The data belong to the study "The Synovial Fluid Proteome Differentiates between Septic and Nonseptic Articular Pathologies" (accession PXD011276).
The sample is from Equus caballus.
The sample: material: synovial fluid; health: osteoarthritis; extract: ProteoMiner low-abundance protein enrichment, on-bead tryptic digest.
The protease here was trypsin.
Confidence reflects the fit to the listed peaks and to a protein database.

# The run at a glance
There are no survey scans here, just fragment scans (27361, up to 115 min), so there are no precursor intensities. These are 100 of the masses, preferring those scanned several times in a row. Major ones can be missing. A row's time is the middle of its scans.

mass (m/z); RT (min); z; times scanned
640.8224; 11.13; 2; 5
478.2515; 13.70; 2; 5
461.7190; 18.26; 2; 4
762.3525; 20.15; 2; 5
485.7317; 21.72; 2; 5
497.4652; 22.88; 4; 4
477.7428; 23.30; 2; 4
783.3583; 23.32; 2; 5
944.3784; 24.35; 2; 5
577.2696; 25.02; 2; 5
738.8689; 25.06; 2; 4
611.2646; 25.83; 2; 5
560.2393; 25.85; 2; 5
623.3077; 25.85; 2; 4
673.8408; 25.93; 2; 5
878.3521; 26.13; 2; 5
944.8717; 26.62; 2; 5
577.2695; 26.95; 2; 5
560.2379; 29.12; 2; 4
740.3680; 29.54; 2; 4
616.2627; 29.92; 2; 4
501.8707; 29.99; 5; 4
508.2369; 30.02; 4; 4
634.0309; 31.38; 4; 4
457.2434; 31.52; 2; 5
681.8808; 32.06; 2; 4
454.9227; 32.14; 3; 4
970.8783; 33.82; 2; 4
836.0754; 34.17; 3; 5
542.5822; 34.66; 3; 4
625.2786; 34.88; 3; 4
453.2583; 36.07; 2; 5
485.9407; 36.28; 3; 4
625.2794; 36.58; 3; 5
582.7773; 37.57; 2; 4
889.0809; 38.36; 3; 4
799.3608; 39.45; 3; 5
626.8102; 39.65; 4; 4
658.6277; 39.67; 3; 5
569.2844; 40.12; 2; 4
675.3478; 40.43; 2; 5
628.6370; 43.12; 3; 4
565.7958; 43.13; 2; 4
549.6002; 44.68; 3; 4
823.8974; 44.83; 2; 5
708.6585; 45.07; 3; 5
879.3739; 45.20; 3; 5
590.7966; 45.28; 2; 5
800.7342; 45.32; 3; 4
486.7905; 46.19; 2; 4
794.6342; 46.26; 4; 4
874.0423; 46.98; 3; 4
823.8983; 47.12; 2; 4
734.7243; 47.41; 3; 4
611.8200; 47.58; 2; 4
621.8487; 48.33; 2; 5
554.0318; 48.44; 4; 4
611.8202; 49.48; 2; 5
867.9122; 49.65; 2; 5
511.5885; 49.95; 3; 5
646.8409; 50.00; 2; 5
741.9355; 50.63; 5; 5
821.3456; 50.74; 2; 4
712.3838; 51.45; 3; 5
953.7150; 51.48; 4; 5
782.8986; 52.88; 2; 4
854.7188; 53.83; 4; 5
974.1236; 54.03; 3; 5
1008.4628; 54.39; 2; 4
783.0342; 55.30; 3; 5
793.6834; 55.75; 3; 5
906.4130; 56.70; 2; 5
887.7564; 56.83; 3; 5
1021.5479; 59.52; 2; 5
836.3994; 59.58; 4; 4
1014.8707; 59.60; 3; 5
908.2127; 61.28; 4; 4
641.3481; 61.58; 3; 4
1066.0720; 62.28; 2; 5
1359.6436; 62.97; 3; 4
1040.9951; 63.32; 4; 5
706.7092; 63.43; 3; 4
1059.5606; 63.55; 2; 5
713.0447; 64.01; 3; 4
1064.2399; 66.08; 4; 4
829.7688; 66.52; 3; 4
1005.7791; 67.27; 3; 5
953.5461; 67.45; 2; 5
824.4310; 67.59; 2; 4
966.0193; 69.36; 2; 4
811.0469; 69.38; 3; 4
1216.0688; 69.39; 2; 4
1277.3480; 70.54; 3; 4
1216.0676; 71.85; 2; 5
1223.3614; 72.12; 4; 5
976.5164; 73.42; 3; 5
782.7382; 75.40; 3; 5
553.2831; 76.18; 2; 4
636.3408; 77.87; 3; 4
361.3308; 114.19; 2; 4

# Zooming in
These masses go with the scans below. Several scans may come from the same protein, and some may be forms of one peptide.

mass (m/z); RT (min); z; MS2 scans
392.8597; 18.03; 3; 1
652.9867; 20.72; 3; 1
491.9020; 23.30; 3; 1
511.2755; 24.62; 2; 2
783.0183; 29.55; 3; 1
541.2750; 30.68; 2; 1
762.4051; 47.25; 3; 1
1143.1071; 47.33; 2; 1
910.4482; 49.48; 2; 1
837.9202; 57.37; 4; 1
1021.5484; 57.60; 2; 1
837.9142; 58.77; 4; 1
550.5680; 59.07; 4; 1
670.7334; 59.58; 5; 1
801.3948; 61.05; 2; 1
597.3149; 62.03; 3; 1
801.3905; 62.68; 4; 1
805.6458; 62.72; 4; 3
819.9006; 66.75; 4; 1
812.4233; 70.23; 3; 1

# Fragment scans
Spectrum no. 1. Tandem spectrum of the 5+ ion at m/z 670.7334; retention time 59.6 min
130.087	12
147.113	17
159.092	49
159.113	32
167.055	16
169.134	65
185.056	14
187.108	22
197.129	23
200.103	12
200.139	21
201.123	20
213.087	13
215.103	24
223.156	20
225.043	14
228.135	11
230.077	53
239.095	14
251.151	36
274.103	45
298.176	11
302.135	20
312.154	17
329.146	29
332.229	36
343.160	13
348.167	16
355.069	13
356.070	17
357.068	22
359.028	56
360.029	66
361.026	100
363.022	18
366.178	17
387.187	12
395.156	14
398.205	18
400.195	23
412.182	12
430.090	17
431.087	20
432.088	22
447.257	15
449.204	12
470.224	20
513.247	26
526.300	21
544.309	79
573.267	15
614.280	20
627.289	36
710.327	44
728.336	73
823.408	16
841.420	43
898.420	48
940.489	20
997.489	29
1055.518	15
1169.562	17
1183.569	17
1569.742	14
Candidate peptides:
- HLDFNTLVDNISVDPVTGDLWVGC(+57.02)HPN(+0.98)GKK via the M+1 peak [0.90]
Marked peaks: 130.087: y1-NH3, 147.113: y1, 159.092: imm W, 159.113: int(SV-CO), 169.134: int(PV-CO), 187.108: int(SV), 197.129: int(PV), 200.139: int(NI-CO), 201.123: int(IS), 213.087: int(DP), 215.103: int(VD), 223.156: a2, 228.135: int(NI), 230.077: int(DN), 251.151: b2, 274.103: int(TGD), 298.176: int(PVT), 302.135: int(SVD), 312.154: int(VDP), 329.146: int(VDN), 332.229: y3, 343.160: int(DNI), 348.167: b3-H2O, 366.178: b3, 387.187: int(TGDL), 398.205: int(PN(+0.98)GK), 447.257: y4, 470.224: int(PVTGD), 513.247: b4, 544.309: y5, 627.289: b5, 710.327: b6-H2O, 728.336: b6, 823.408: b7-H2O, 841.420: b7, 898.420: y8, 940.489: b8, 997.489: y9, 1055.518: b9, 1169.562: b10, 1183.569: y10, 1569.742: y14

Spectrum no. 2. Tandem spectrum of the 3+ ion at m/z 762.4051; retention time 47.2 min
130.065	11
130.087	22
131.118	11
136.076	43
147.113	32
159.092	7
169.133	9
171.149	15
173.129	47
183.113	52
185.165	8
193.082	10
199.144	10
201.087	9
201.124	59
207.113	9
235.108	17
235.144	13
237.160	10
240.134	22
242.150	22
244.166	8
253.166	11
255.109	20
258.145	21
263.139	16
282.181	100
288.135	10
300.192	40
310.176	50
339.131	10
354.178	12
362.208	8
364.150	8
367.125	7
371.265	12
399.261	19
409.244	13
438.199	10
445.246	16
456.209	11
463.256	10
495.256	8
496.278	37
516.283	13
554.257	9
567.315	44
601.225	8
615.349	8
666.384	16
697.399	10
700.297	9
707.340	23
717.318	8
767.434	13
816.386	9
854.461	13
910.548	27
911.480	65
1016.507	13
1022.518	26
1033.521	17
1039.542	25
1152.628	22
Candidate peptides:
- VTVVYAENGTVLQGSTVASVYK [0.99]
Marked peaks: 130.087: y1-NH3, 136.076: imm Y, 147.113: y1, 171.149: int(VV-CO), 173.129: a2, 183.113: b2-H2O, 199.144: int(VV), 201.087: int(AE), 201.124: b2, 207.113: int(YA-CO), 235.108: int(YA), 235.144: int(VY-CO), 240.134: int(GTV-H2O), 242.150: int(LQ), 258.145: int(GTV), 263.139: int(VY), 282.181: b3-H2O, 300.192: b3, 310.176: y2, 362.208: int(VVY), 364.150: int(YAE), 371.265: a4, 399.261: b4, 409.244: y3, 463.256: int(TVVY), 496.278: y4, 567.315: y5, 615.349: b6-H2O, 666.384: y6, 767.434: y7, 854.461: y8, 911.480: y9, 1016.507: b10-H2O, 1022.518: y10-NH3, 1039.542: y10, 1152.628: y11

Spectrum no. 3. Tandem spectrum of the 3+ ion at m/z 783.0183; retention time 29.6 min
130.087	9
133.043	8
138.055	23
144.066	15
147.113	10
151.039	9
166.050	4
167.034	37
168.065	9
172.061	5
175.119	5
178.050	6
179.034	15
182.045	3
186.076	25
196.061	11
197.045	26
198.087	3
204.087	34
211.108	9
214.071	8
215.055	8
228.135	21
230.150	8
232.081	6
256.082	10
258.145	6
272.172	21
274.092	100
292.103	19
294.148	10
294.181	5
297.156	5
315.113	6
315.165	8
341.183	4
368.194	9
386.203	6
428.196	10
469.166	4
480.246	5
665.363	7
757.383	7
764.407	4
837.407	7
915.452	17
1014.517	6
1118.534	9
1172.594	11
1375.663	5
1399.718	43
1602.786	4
Candidate peptides:
- VQSAVGTGPTTEPR plus O-linked sugar of composition HexNAc1Hex1NeuAc2 (+947.323 Da), site not determined [0.90]
Marked peaks: 138.055: HexNAc fragment oxonium, 144.066: HexNAc fragment oxonium, 168.065: HexNAc-2H2O oxonium, 175.119: y1, 186.076: HexNAc-H2O oxonium, 204.087: HexNAc oxonium, 211.108: b2-NH3, 228.135: b2, 258.145: int(SAV), 272.172: y2, 274.092: NeuAc-H2O oxonium, 292.103: NeuAc oxonium, 297.156: b3-H2O, 315.165: b3, 368.194: b4-H2O, 386.203: b4, 757.383: y7, 915.452: y9, 1014.517: y10, 1172.594: y12, 1399.718: Y0, 1602.786: Y1

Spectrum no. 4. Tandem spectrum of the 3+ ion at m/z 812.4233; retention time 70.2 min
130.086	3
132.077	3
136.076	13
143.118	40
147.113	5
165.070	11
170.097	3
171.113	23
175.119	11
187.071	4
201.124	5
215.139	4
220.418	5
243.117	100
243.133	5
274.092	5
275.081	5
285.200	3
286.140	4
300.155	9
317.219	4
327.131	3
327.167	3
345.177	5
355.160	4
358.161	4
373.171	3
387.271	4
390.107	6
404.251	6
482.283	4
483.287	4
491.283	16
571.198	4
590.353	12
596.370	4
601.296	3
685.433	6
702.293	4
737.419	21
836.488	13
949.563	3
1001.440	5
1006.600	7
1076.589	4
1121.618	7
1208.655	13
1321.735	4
Candidate peptides:
- GIEAGSEDLEILSN(+0.98)GLVFVSSGLK [0.99]
Marked peaks: 130.086: y1-NH3, 143.118: a2, 147.113: y1, 171.113: b2, 201.124: int(LS), 215.139: int(IE-CO), 243.133: int(IE), 286.140: int(N(+0.98)GL), 300.155: b3, 317.219: y3, 345.177: int(SSGL), 358.161: int(EDL), 373.171: int(LSN(+0.98)G), 404.251: y4, 491.283: y5, 590.353: y6, 737.419: y7, 836.488: y8, 949.563: y9, 1001.440: b10, 1006.600: y10, 1121.618: y11, 1208.655: y12, 1321.735: y13

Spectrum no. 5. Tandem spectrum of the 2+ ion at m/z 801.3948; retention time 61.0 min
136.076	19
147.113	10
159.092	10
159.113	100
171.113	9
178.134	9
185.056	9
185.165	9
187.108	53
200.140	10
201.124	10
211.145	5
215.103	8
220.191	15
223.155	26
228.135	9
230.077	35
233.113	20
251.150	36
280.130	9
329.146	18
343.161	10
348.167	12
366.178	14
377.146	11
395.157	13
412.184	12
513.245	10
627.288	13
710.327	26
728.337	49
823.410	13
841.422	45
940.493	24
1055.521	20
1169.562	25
Candidate peptides:
- HLDFNTLVDNISVD [0.99]
Marked peaks: 159.113: int(SV-CO), 187.108: int(SV), 200.140: int(NI-CO), 201.124: int(IS), 215.103: y2-H2O, 223.155: a2, 228.135: int(NI), 230.077: int(DN), 233.113: y2, 251.150: b2, 329.146: int(VDN), 343.161: int(DNI), 348.167: b3-H2O, 366.178: b3, 377.146: int(DFN), 513.245: b4, 627.288: b5, 710.327: b6-H2O, 728.337: b6, 823.410: b7-H2O, 841.422: b7, 940.493: b8, 1055.521: b9, 1169.562: b10

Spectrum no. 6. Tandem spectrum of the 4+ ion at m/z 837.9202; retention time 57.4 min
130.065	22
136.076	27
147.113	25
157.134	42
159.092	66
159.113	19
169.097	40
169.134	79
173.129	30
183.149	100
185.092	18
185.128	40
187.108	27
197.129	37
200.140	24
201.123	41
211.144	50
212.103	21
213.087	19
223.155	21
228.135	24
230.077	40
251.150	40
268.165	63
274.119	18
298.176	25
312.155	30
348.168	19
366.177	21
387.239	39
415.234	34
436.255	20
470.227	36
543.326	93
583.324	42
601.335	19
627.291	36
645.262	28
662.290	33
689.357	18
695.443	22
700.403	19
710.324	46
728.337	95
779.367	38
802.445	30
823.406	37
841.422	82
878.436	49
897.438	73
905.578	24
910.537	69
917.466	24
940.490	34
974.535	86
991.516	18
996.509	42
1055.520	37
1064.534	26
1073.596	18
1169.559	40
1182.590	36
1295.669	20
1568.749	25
Candidate peptides:
- HLDFNTLVDNISVDPVTGDLWVGC(+57.02)HPNGKK via the M+1 peak [0.99]
Marked peaks: 147.113: y1, 159.092: imm W, 223.155: a2, 251.150: b2, 298.176: int(PVT), 312.155: int(VDP), 348.168: b3-H2O, 366.177: b3, 470.227: int(PVTGD), 543.326: y5, 627.291: b5, 710.324: b6-H2O, 728.337: b6, 823.406: b7-H2O, 841.422: b7, 897.438: y8, 940.490: b8, 996.509: y9, 1055.520: b9, 1169.559: b10, 1182.590: y10, 1295.669: y11

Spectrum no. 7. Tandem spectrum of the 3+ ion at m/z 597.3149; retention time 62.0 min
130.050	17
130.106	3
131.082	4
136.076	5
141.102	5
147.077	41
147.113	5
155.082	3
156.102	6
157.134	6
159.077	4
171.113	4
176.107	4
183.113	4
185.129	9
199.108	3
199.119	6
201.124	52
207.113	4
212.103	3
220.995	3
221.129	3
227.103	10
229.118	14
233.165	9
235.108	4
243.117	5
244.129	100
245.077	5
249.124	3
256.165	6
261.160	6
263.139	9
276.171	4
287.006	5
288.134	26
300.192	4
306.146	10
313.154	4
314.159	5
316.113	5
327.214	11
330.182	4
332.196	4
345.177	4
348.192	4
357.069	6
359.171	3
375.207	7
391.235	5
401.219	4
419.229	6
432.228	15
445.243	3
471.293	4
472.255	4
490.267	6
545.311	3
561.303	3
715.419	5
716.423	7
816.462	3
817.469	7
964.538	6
Candidate peptides:
- ASFLAAIDEASKQLTPQ [0.99]
Marked peaks: 130.050: y1-NH3, 131.082: a2, 147.077: y1, 157.134: int(LA-CO), 159.077: b2, 171.113: int(TP-CO), 185.129: int(LA), 199.108: int(TP), 207.113: int(SF-CO), 227.103: y2-NH3, 233.165: int(FL-CO), 235.108: int(SF), 244.129: y2, 245.077: int(DE), 256.165: int(LAA), 261.160: int(FL), 288.134: b3-H2O, 306.146: b3, 316.113: int(DEA), 330.182: int(SFL-H2O), 332.196: int(FLA), 345.177: y3, 348.192: int(SFL), 391.235: a4, 419.229: b4, 471.293: int(KQLT), 472.255: b5-H2O, 490.267: b5, 561.303: b6
Probable co-eluting peptide: DIFTGLIGPMK/2 at m/z 596.33, with 147.113: y1, 229.118: b2, 375.207: y3, 432.228: y4, 545.311: y5, 715.419: y7, 816.462: y8

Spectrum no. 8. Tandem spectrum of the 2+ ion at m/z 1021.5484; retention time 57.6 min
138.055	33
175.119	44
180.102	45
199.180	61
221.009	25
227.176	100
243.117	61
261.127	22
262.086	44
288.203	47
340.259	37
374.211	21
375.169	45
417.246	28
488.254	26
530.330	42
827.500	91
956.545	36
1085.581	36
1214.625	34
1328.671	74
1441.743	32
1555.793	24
Candidate peptides:
- ILLM(+15.99)NLNEEEPTVLELR [0.99]
Marked peaks: 175.119: y1, 199.180: a2, 227.176: b2, 261.127: int(LM(+15.99)), 262.086: int(M(+15.99)N), 288.203: y2, 340.259: b3, 374.211: int(LLM(+15.99)), 375.169: int(LM(+15.99)N), 417.246: y3, 488.254: int(LLM(+15.99)N), 530.330: y4, 827.500: y7, 956.545: y8, 1085.581: y9, 1214.625: y10, 1328.671: y11, 1441.743: y12, 1555.793: y13

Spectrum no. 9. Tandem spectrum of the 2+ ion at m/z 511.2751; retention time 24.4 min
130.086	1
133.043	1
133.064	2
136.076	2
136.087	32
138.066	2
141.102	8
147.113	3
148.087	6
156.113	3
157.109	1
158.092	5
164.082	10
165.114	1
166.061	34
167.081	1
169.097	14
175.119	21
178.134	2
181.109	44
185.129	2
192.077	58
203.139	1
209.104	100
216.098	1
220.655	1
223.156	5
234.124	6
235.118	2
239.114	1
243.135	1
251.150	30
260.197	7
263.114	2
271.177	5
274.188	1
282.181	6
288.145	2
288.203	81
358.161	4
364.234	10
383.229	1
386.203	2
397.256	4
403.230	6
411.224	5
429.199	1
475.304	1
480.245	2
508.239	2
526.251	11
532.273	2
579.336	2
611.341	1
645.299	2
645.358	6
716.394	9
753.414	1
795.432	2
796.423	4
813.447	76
Candidate peptides:
- AHPALEDLR [0.99]
Marked peaks: 141.102: int(PA-CO), 157.109: y1-H2O, 158.092: y1-NH3, 169.097: int(PA), 175.119: y1, 181.109: a2, 185.129: int(AL), 209.104: b2, 235.118: int(HP), 243.135: int(LE), 271.177: y2-NH3, 282.181: int(PAL), 288.145: b3-H2O, 288.203: y2, 358.161: int(LED), 386.203: y3-NH3, 403.230: y3, 411.224: int(PALE), 429.199: int(ALED), 526.251: int(PALED), 532.273: y4, 645.358: y5, 716.394: y6, 795.432: y7-H2O, 796.423: y7-NH3, 813.447: y7

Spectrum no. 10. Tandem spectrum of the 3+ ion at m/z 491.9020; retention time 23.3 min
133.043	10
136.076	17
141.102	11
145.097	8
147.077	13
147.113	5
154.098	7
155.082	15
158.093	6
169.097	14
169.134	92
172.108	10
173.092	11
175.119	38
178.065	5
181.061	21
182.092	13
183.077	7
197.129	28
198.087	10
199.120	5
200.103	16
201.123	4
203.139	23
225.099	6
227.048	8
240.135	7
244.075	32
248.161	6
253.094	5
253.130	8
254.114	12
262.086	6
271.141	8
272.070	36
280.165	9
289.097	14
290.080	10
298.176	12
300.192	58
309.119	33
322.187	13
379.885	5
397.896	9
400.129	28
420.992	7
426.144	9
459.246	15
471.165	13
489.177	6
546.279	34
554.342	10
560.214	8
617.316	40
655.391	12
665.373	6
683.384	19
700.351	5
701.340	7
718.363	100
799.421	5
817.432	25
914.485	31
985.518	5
Candidate peptides:
- EC(+57.02)QAAPVTASHFR [0.99]
Marked peaks: 133.043: imm C(cam), 141.102: int(AP-CO), 145.097: int(TA-CO), 155.082: int(TA-H2O), 158.093: y1-NH3, 169.097: int(AP), 169.134: int(PV-CO), 172.108: int(QA-CO), 173.092: int(TA), 175.119: y1, 197.129: int(PV), 200.103: int(QA), 201.123: int(VT), 225.099: int(SH), 240.135: int(AAP), 262.086: a2, 271.141: int(QAA), 272.070: b2-H2O, 280.165: int(PVT-H2O), 289.097: int(C(+57.02)Q), 290.080: b2, 298.176: int(PVT), 322.187: y2, 400.129: b3-H2O, 459.246: y3, 471.165: b4-H2O, 489.177: b4, 546.279: y4, 560.214: b5, 617.316: y5, 700.351: y6-H2O, 701.340: y6-NH3, 718.363: y6, 799.421: y7-H2O, 817.432: y7, 914.485: y8, 985.518: y9

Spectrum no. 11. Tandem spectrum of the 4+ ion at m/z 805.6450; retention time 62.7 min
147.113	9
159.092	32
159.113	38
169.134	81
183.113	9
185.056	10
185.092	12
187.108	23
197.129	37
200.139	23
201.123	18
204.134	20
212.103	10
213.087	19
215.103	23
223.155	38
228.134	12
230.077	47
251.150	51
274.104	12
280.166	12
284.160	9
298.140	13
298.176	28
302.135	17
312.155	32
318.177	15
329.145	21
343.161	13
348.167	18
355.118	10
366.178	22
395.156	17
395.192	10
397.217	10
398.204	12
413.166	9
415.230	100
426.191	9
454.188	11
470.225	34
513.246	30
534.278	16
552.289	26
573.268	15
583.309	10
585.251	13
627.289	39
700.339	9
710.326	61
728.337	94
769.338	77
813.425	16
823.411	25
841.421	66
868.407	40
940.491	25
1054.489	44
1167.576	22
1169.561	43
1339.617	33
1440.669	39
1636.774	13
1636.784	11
Against scan 5, the neutral mass is about 1617.78 Da heavier. Shared peaks include that scan's b2, b3, b4, b5, b6, b7, b8 and b10.
Candidate peptides:
- HLDFNTLVDNISVDPVTGDLWVGC(+57.02)HPNGK [0.99]
Marked peaks: 147.113: y1, 159.092: imm W, 169.134: int(PV-CO), 183.113: int(IS-H2O), 185.092: int(DP-CO), 187.108: y2-NH3, 197.129: int(PV), 200.139: int(NI-CO), 201.123: int(IS), 204.134: y2, 212.103: int(PN), 213.087: int(DP), 215.103: int(VD), 223.155: a2, 228.134: int(NI), 230.077: int(DN), 251.150: b2, 274.104: int(TGD), 280.166: int(PVT-H2O), 298.176: int(PVT), 302.135: int(SVD), 312.155: int(VDP), 318.177: y3, 329.145: int(VDN), 343.161: int(DNI), 348.167: b3-H2O, 355.118: int(GC(+57.02)H), 366.178: b3, 397.217: y4-H2O, 398.204: y4-NH3, 415.230: y4, 426.191: y8-NH3^2, 454.188: int(VGC(+57.02)H), 470.225: int(PVTGD), 513.246: b4, 552.289: y5, 583.309: int(PVTGDL), 627.289: b5, 700.339: a6, 710.326: b6-H2O, 728.337: b6, 769.338: y7, 813.425: a7, 823.411: b7-H2O, 841.421: b7, 868.407: y8, 940.491: b8, 1054.489: y9, 1167.576: y10, 1169.561: b10, 1339.617: y12, 1440.669: y13, 1636.784: y15

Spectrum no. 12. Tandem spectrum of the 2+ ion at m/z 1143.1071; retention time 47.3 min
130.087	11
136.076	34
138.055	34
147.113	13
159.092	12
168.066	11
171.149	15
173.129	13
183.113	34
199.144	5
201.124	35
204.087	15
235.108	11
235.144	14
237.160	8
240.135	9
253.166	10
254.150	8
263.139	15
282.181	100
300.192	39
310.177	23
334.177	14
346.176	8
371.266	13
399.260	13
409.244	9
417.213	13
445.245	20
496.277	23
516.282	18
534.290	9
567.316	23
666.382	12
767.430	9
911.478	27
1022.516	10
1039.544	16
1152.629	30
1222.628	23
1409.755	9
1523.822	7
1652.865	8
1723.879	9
Same neutral mass as scan 2, in a different charge state and at about the same time. The peaks in common include scan 2's y3, y4, y5, y6, y7, y9, y10 and y11.
Candidate peptides:
- VTVVYAENGTVLQGSTVASVYK [0.99]
Marked peaks: 130.087: y1-NH3, 136.076: imm Y, 147.113: y1, 171.149: int(VV-CO), 173.129: a2, 183.113: b2-H2O, 199.144: int(VV), 201.124: b2, 235.108: int(YA), 235.144: int(VY-CO), 263.139: int(VY), 282.181: b3-H2O, 300.192: b3, 310.177: y2, 334.177: int(VYA), 371.266: a4, 399.260: b4, 409.244: y3, 496.277: y4, 567.316: y5, 666.382: y6, 767.430: y7, 911.478: y9, 1022.516: y10-NH3, 1039.544: y10, 1152.629: y11, 1409.755: y14, 1523.822: y15, 1652.865: y16, 1723.879: y17

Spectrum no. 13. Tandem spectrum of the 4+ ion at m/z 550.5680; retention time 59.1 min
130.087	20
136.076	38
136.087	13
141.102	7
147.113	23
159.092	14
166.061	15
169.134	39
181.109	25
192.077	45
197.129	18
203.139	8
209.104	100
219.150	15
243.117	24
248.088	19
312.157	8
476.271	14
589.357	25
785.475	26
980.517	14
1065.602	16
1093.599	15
Candidate peptides:
- AHPALEDLRQGLLPVLESLK [0.90]
Marked peaks: 130.087: y1-NH3, 147.113: y1, 169.134: int(PV-CO), 181.109: a2, 197.129: int(PV), 209.104: b2, 476.271: y4, 589.357: y5, 785.475: y7

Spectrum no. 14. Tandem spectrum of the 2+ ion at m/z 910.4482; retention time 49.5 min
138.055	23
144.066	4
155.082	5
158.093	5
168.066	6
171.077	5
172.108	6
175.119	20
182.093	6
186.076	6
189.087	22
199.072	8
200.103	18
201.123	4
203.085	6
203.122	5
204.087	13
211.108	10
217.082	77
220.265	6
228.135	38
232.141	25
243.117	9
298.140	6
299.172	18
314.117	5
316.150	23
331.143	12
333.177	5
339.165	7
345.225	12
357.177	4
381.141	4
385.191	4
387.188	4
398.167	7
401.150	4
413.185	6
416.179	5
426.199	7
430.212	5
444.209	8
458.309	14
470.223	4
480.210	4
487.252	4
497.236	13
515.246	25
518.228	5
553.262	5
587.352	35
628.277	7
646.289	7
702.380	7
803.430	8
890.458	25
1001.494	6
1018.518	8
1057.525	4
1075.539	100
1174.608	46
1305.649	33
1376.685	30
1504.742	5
Candidate peptides:
- SEVQAMVGQSTDELLGR [0.99]
Marked peaks: 158.093: y1-NH3, 172.108: int(QA-CO), 175.119: y1, 189.087: a2, 199.072: b2-H2O, 200.103: int(QA), 203.085: int(AM), 217.082: b2, 228.135: int(VQ), 232.141: y2, 298.140: b3-H2O, 299.172: int(VQA), 316.150: b3, 331.143: int(QAM), 339.165: int(EVQ-H2O), 345.225: y3, 357.177: int(EVQ), 426.199: b4-H2O, 430.212: int(VQAM), 444.209: b4, 458.309: y4, 487.252: a5, 497.236: b5-H2O, 515.246: b5, 587.352: y5, 628.277: b6-H2O, 646.289: b6, 702.380: y6, 803.430: y7, 890.458: y8, 1001.494: y9-NH3, 1018.518: y9, 1057.525: y10-H2O, 1075.539: y10, 1174.608: y11, 1305.649: y12, 1376.685: y13, 1504.742: y14

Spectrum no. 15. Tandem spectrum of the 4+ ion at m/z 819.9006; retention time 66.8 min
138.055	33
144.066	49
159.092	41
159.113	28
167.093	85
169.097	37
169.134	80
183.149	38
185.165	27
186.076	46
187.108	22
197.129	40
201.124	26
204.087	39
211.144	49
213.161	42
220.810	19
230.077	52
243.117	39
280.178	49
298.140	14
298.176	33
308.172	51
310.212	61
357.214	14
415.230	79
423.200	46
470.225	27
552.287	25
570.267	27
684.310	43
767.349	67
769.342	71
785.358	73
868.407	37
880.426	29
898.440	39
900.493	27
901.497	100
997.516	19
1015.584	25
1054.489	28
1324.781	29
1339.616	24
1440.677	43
Against scan 11, the neutral mass is about 57.02 Da heavier. The peaks in common include scan 11's y4, y5, y7, y8, y9, y12 and y13. Moved by the same mass: scan 11's b2 to 308.172, b3 to 423.200, b4 to 570.267, b5 to 684.310, b6 to 785.358.
Candidate peptides:
- (+57.02)-HLDFNTLVDNISVDPVTGDLWVGC(+57.02)HPNGK [0.65]
- H(+57.02)LDFNTLVDNISVDPVTGDLWVGC(+57.02)HPNGK [0.10]
Marked peaks (best match): 159.092: imm W, 167.093: a1, 169.134: int(PV-CO), 185.165: int(LV-CO), 187.108: y2-NH3, 197.129: int(PV), 201.124: int(IS), 213.161: int(LV), 230.077: int(DN), 280.178: a2, 298.176: int(PVT), 308.172: b2, 415.230: y4, 423.200: b3, 470.225: int(PVTGD), 552.287: y5, 570.267: b4, 684.310: b5, 767.349: b6-H2O, 769.342: y7, 785.358: b6, 868.407: y8, 880.426: b7-H2O, 898.440: b7, 997.516: b8, 1054.489: y9, 1339.616: y12, 1440.677: y13

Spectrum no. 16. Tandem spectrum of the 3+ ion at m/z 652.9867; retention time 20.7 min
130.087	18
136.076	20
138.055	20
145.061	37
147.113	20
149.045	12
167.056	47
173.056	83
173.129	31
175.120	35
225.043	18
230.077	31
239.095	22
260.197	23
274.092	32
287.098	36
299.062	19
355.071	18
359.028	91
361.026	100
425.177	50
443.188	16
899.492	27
Candidate peptides:
- DGGGASLAEYHSKASEHLK [0.90]
Marked peaks: 130.087: y1-NH3, 136.076: imm Y, 145.061: a2, 147.113: y1, 173.056: b2, 230.077: b3, 260.197: y2, 287.098: b4, 425.177: int(ASEH), 899.492: y8

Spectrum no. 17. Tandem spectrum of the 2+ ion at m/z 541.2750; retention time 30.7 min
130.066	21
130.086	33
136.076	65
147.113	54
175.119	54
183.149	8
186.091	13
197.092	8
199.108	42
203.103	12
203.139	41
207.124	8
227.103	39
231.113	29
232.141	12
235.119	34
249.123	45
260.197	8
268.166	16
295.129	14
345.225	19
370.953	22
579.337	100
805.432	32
Candidate peptides:
- EFPEPHLGR [0.99]
Marked peaks: 175.119: y1, 232.141: y2, 249.123: a2, 345.225: y3, 579.337: y5, 805.432: y7

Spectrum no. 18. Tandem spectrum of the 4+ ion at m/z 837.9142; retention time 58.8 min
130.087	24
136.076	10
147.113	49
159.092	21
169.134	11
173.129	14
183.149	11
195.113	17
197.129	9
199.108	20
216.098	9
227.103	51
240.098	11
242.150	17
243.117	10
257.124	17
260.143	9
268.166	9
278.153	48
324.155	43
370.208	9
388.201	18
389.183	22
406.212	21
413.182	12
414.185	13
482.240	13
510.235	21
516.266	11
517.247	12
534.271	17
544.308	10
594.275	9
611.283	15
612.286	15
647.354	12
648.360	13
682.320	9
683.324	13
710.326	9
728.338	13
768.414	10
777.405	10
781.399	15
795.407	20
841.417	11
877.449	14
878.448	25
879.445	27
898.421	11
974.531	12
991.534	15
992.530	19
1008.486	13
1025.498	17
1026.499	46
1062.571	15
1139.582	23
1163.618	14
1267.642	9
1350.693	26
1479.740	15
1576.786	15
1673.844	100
Relative to scan 11, the neutral mass is about 129.08 Da heavier. Recurring here: that scan's b6, b7 and y1. Moved by the same mass: that scan's y4 to 544.308 (y5 here), y7 to 898.421 (y8 here).
Candidate peptides:
- HLDFNTLVDNISVDPVTGDLWVGC(+57.02)HPN(+0.98)GKK [0.50]
Marked peaks: 130.087: y1-NH3, 147.113: y1, 159.092: imm W, 257.124: b4^2, 544.308: y5, 710.326: b6-H2O, 728.338: b6, 841.417: b7, 898.421: y8

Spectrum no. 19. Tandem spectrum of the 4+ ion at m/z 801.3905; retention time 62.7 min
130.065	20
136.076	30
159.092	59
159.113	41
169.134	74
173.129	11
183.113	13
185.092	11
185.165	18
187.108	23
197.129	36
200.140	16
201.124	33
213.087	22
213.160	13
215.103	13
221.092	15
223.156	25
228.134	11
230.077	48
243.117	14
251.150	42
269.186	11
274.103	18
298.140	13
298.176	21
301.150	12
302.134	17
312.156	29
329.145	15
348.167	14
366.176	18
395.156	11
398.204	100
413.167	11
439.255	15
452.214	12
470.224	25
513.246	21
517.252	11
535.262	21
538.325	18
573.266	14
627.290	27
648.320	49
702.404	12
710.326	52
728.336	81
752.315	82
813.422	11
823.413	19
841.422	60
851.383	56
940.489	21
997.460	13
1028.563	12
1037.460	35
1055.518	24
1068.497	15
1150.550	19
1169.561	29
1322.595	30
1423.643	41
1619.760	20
Against scan 11, the neutral mass is about 17.02 Da lighter. The peaks in common include scan 11's b2, b3, b4, b5, b6, b7, b8 and b10. Moved by the same mass: scan 11's y3 to 301.150, y4 to 398.204, y5 to 535.262, y7 to 752.315, y8 to 851.383.
Candidate peptides:
- HLDFNTLVDNISVDPVTGDLWVGC(+57.02)HPN(-17.03)GK [0.65]
Marked peaks: 159.092: imm W, 169.134: int(PV-CO), 173.129: int(IS-CO), 183.113: int(IS-H2O), 185.092: int(DP-CO), 185.165: int(LV-CO), 187.108: y2-NH3, 197.129: int(PV), 200.140: int(NI-CO), 201.124: int(IS), 213.087: int(DP), 213.160: int(LV), 215.103: int(VD), 223.156: a2, 228.134: int(NI), 230.077: int(DN), 251.150: b2, 274.103: int(TGD), 298.176: int(PVT), 301.150: y3, 302.134: int(SVD), 312.156: int(VDP), 329.145: int(VDN), 348.167: b3-H2O, 366.176: b3, 398.204: y4, 470.224: int(PVTGD), 513.246: b4, 535.262: y5, 627.290: b5, 710.326: b6-H2O, 728.336: b6, 752.315: y7, 813.422: a7, 823.413: b7-H2O, 841.422: b7, 851.383: y8, 940.489: b8, 1037.460: y9, 1055.518: b9, 1150.550: y10, 1169.561: b10, 1322.595: y12, 1423.643: y13, 1619.760: y15

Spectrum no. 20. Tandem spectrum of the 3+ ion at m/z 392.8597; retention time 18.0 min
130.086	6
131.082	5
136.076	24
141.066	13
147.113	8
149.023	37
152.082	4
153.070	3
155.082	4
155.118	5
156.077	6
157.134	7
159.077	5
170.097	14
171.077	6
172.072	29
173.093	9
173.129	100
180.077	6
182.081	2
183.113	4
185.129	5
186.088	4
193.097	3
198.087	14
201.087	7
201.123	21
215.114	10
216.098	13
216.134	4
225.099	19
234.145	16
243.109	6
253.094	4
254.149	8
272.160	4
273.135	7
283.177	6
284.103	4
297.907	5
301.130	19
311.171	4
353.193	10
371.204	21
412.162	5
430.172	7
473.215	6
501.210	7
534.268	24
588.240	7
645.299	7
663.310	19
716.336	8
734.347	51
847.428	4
Candidate peptides:
- GGGASLAEYHSK [0.99]
Marked peaks: 130.086: y1-NH3, 136.076: imm Y, 147.113: y1, 172.072: b3, 186.088: int(GGA), 198.087: int(GAS-H2O), 215.114: a4, 216.098: int(GAS), 216.134: y2-H2O, 225.099: b4-H2O, 234.145: y2, 243.109: b4, 254.149: int(ASL-H2O), 272.160: int(ASL), 353.193: y3-H2O, 371.204: y3, 412.162: int(EYH-H2O), 430.172: int(EYH), 501.210: int(AEYH), 534.268: y4, 645.299: y5-H2O, 663.310: y5, 716.336: y6-H2O, 734.347: y6, 847.428: y7

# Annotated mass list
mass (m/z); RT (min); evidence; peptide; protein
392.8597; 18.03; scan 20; GGGASLAEYHSK; APOA1
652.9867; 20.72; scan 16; DGGGASLAEYHSKASEHLK; APOA1
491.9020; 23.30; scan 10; EC(+57.02)QAAPVTASHFR; CILP2
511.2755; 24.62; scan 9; AHPALEDLR; APOA1
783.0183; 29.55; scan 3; VQSAVGTGPTTEPR, carrying O-linked sugar of composition HexNAc1Hex1NeuAc2 (+947.323 Da) at an undetermined site; APOE
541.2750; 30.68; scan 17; EFPEPHLGR; APOM
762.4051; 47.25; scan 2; VTVVYAENGTVLQGSTVASVYK; PON1
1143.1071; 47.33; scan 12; VTVVYAENGTVLQGSTVASVYK; PON1
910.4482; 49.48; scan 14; SEVQAMVGQSTDELLGR; APOE
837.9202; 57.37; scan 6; HLDFNTLVDNISVDPVTGDLWVGC(+57.02)HPNGKK via the M+1 peak; PON1
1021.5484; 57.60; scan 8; ILLM(+15.99)NLNEEEPTVLELR; PON1
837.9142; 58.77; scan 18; HLDFNTLVDNISVDPVTGDLWVGC(+57.02)HPN(+0.98)GKK (uncertain); PON1, if the peptide is right
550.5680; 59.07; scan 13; AHPALEDLRQGLLPVLESLK; APOA1
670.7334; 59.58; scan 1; HLDFNTLVDNISVDPVTGDLWVGC(+57.02)HPN(+0.98)GKK via the M+1 peak; PON1
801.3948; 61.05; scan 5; HLDFNTLVDNISVD; PON1
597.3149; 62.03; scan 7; ASFLAAIDEASKQLTPQ; APOA1
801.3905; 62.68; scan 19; HLDFNTLVDNISVDPVTGDLWVGC(+57.02)HPN(-17.03)GK (uncertain); PON1, if the peptide is right
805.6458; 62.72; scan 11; HLDFNTLVDNISVDPVTGDLWVGC(+57.02)HPNGK; PON1
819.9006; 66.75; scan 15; (+57.02)-HLDFNTLVDNISVDPVTGDLWVGC(+57.02)HPNGK (uncertain); PON1, if the peptide is right
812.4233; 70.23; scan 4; GIEAGSEDLEILSN(+0.98)GLVFVSSGLK; PON1

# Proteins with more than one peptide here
- Scans 1, 2, 4, 5, 6, 8, 11 and 12: 6 peptides of Paraoxonase (PON1, A0A9L0T0M3). These scans cover residues 47-70, 85-101, 261-290 and 317-338 of its 355 residues. Scans 15, 18 and 19 may belong here too.
- Scans 3 and 14: 2 peptides of Apolipoprotein E (APOE, F6VBP9). These scans cover residues 135-151 and 287-300 of its 303 residues.
- Scans 7, 9, 13, 16 and 20: 5 peptides of Apolipoprotein A-I (APOA1, A0A9L0RR06). These scans cover residues 191-209 and 215-251 of its 251 residues.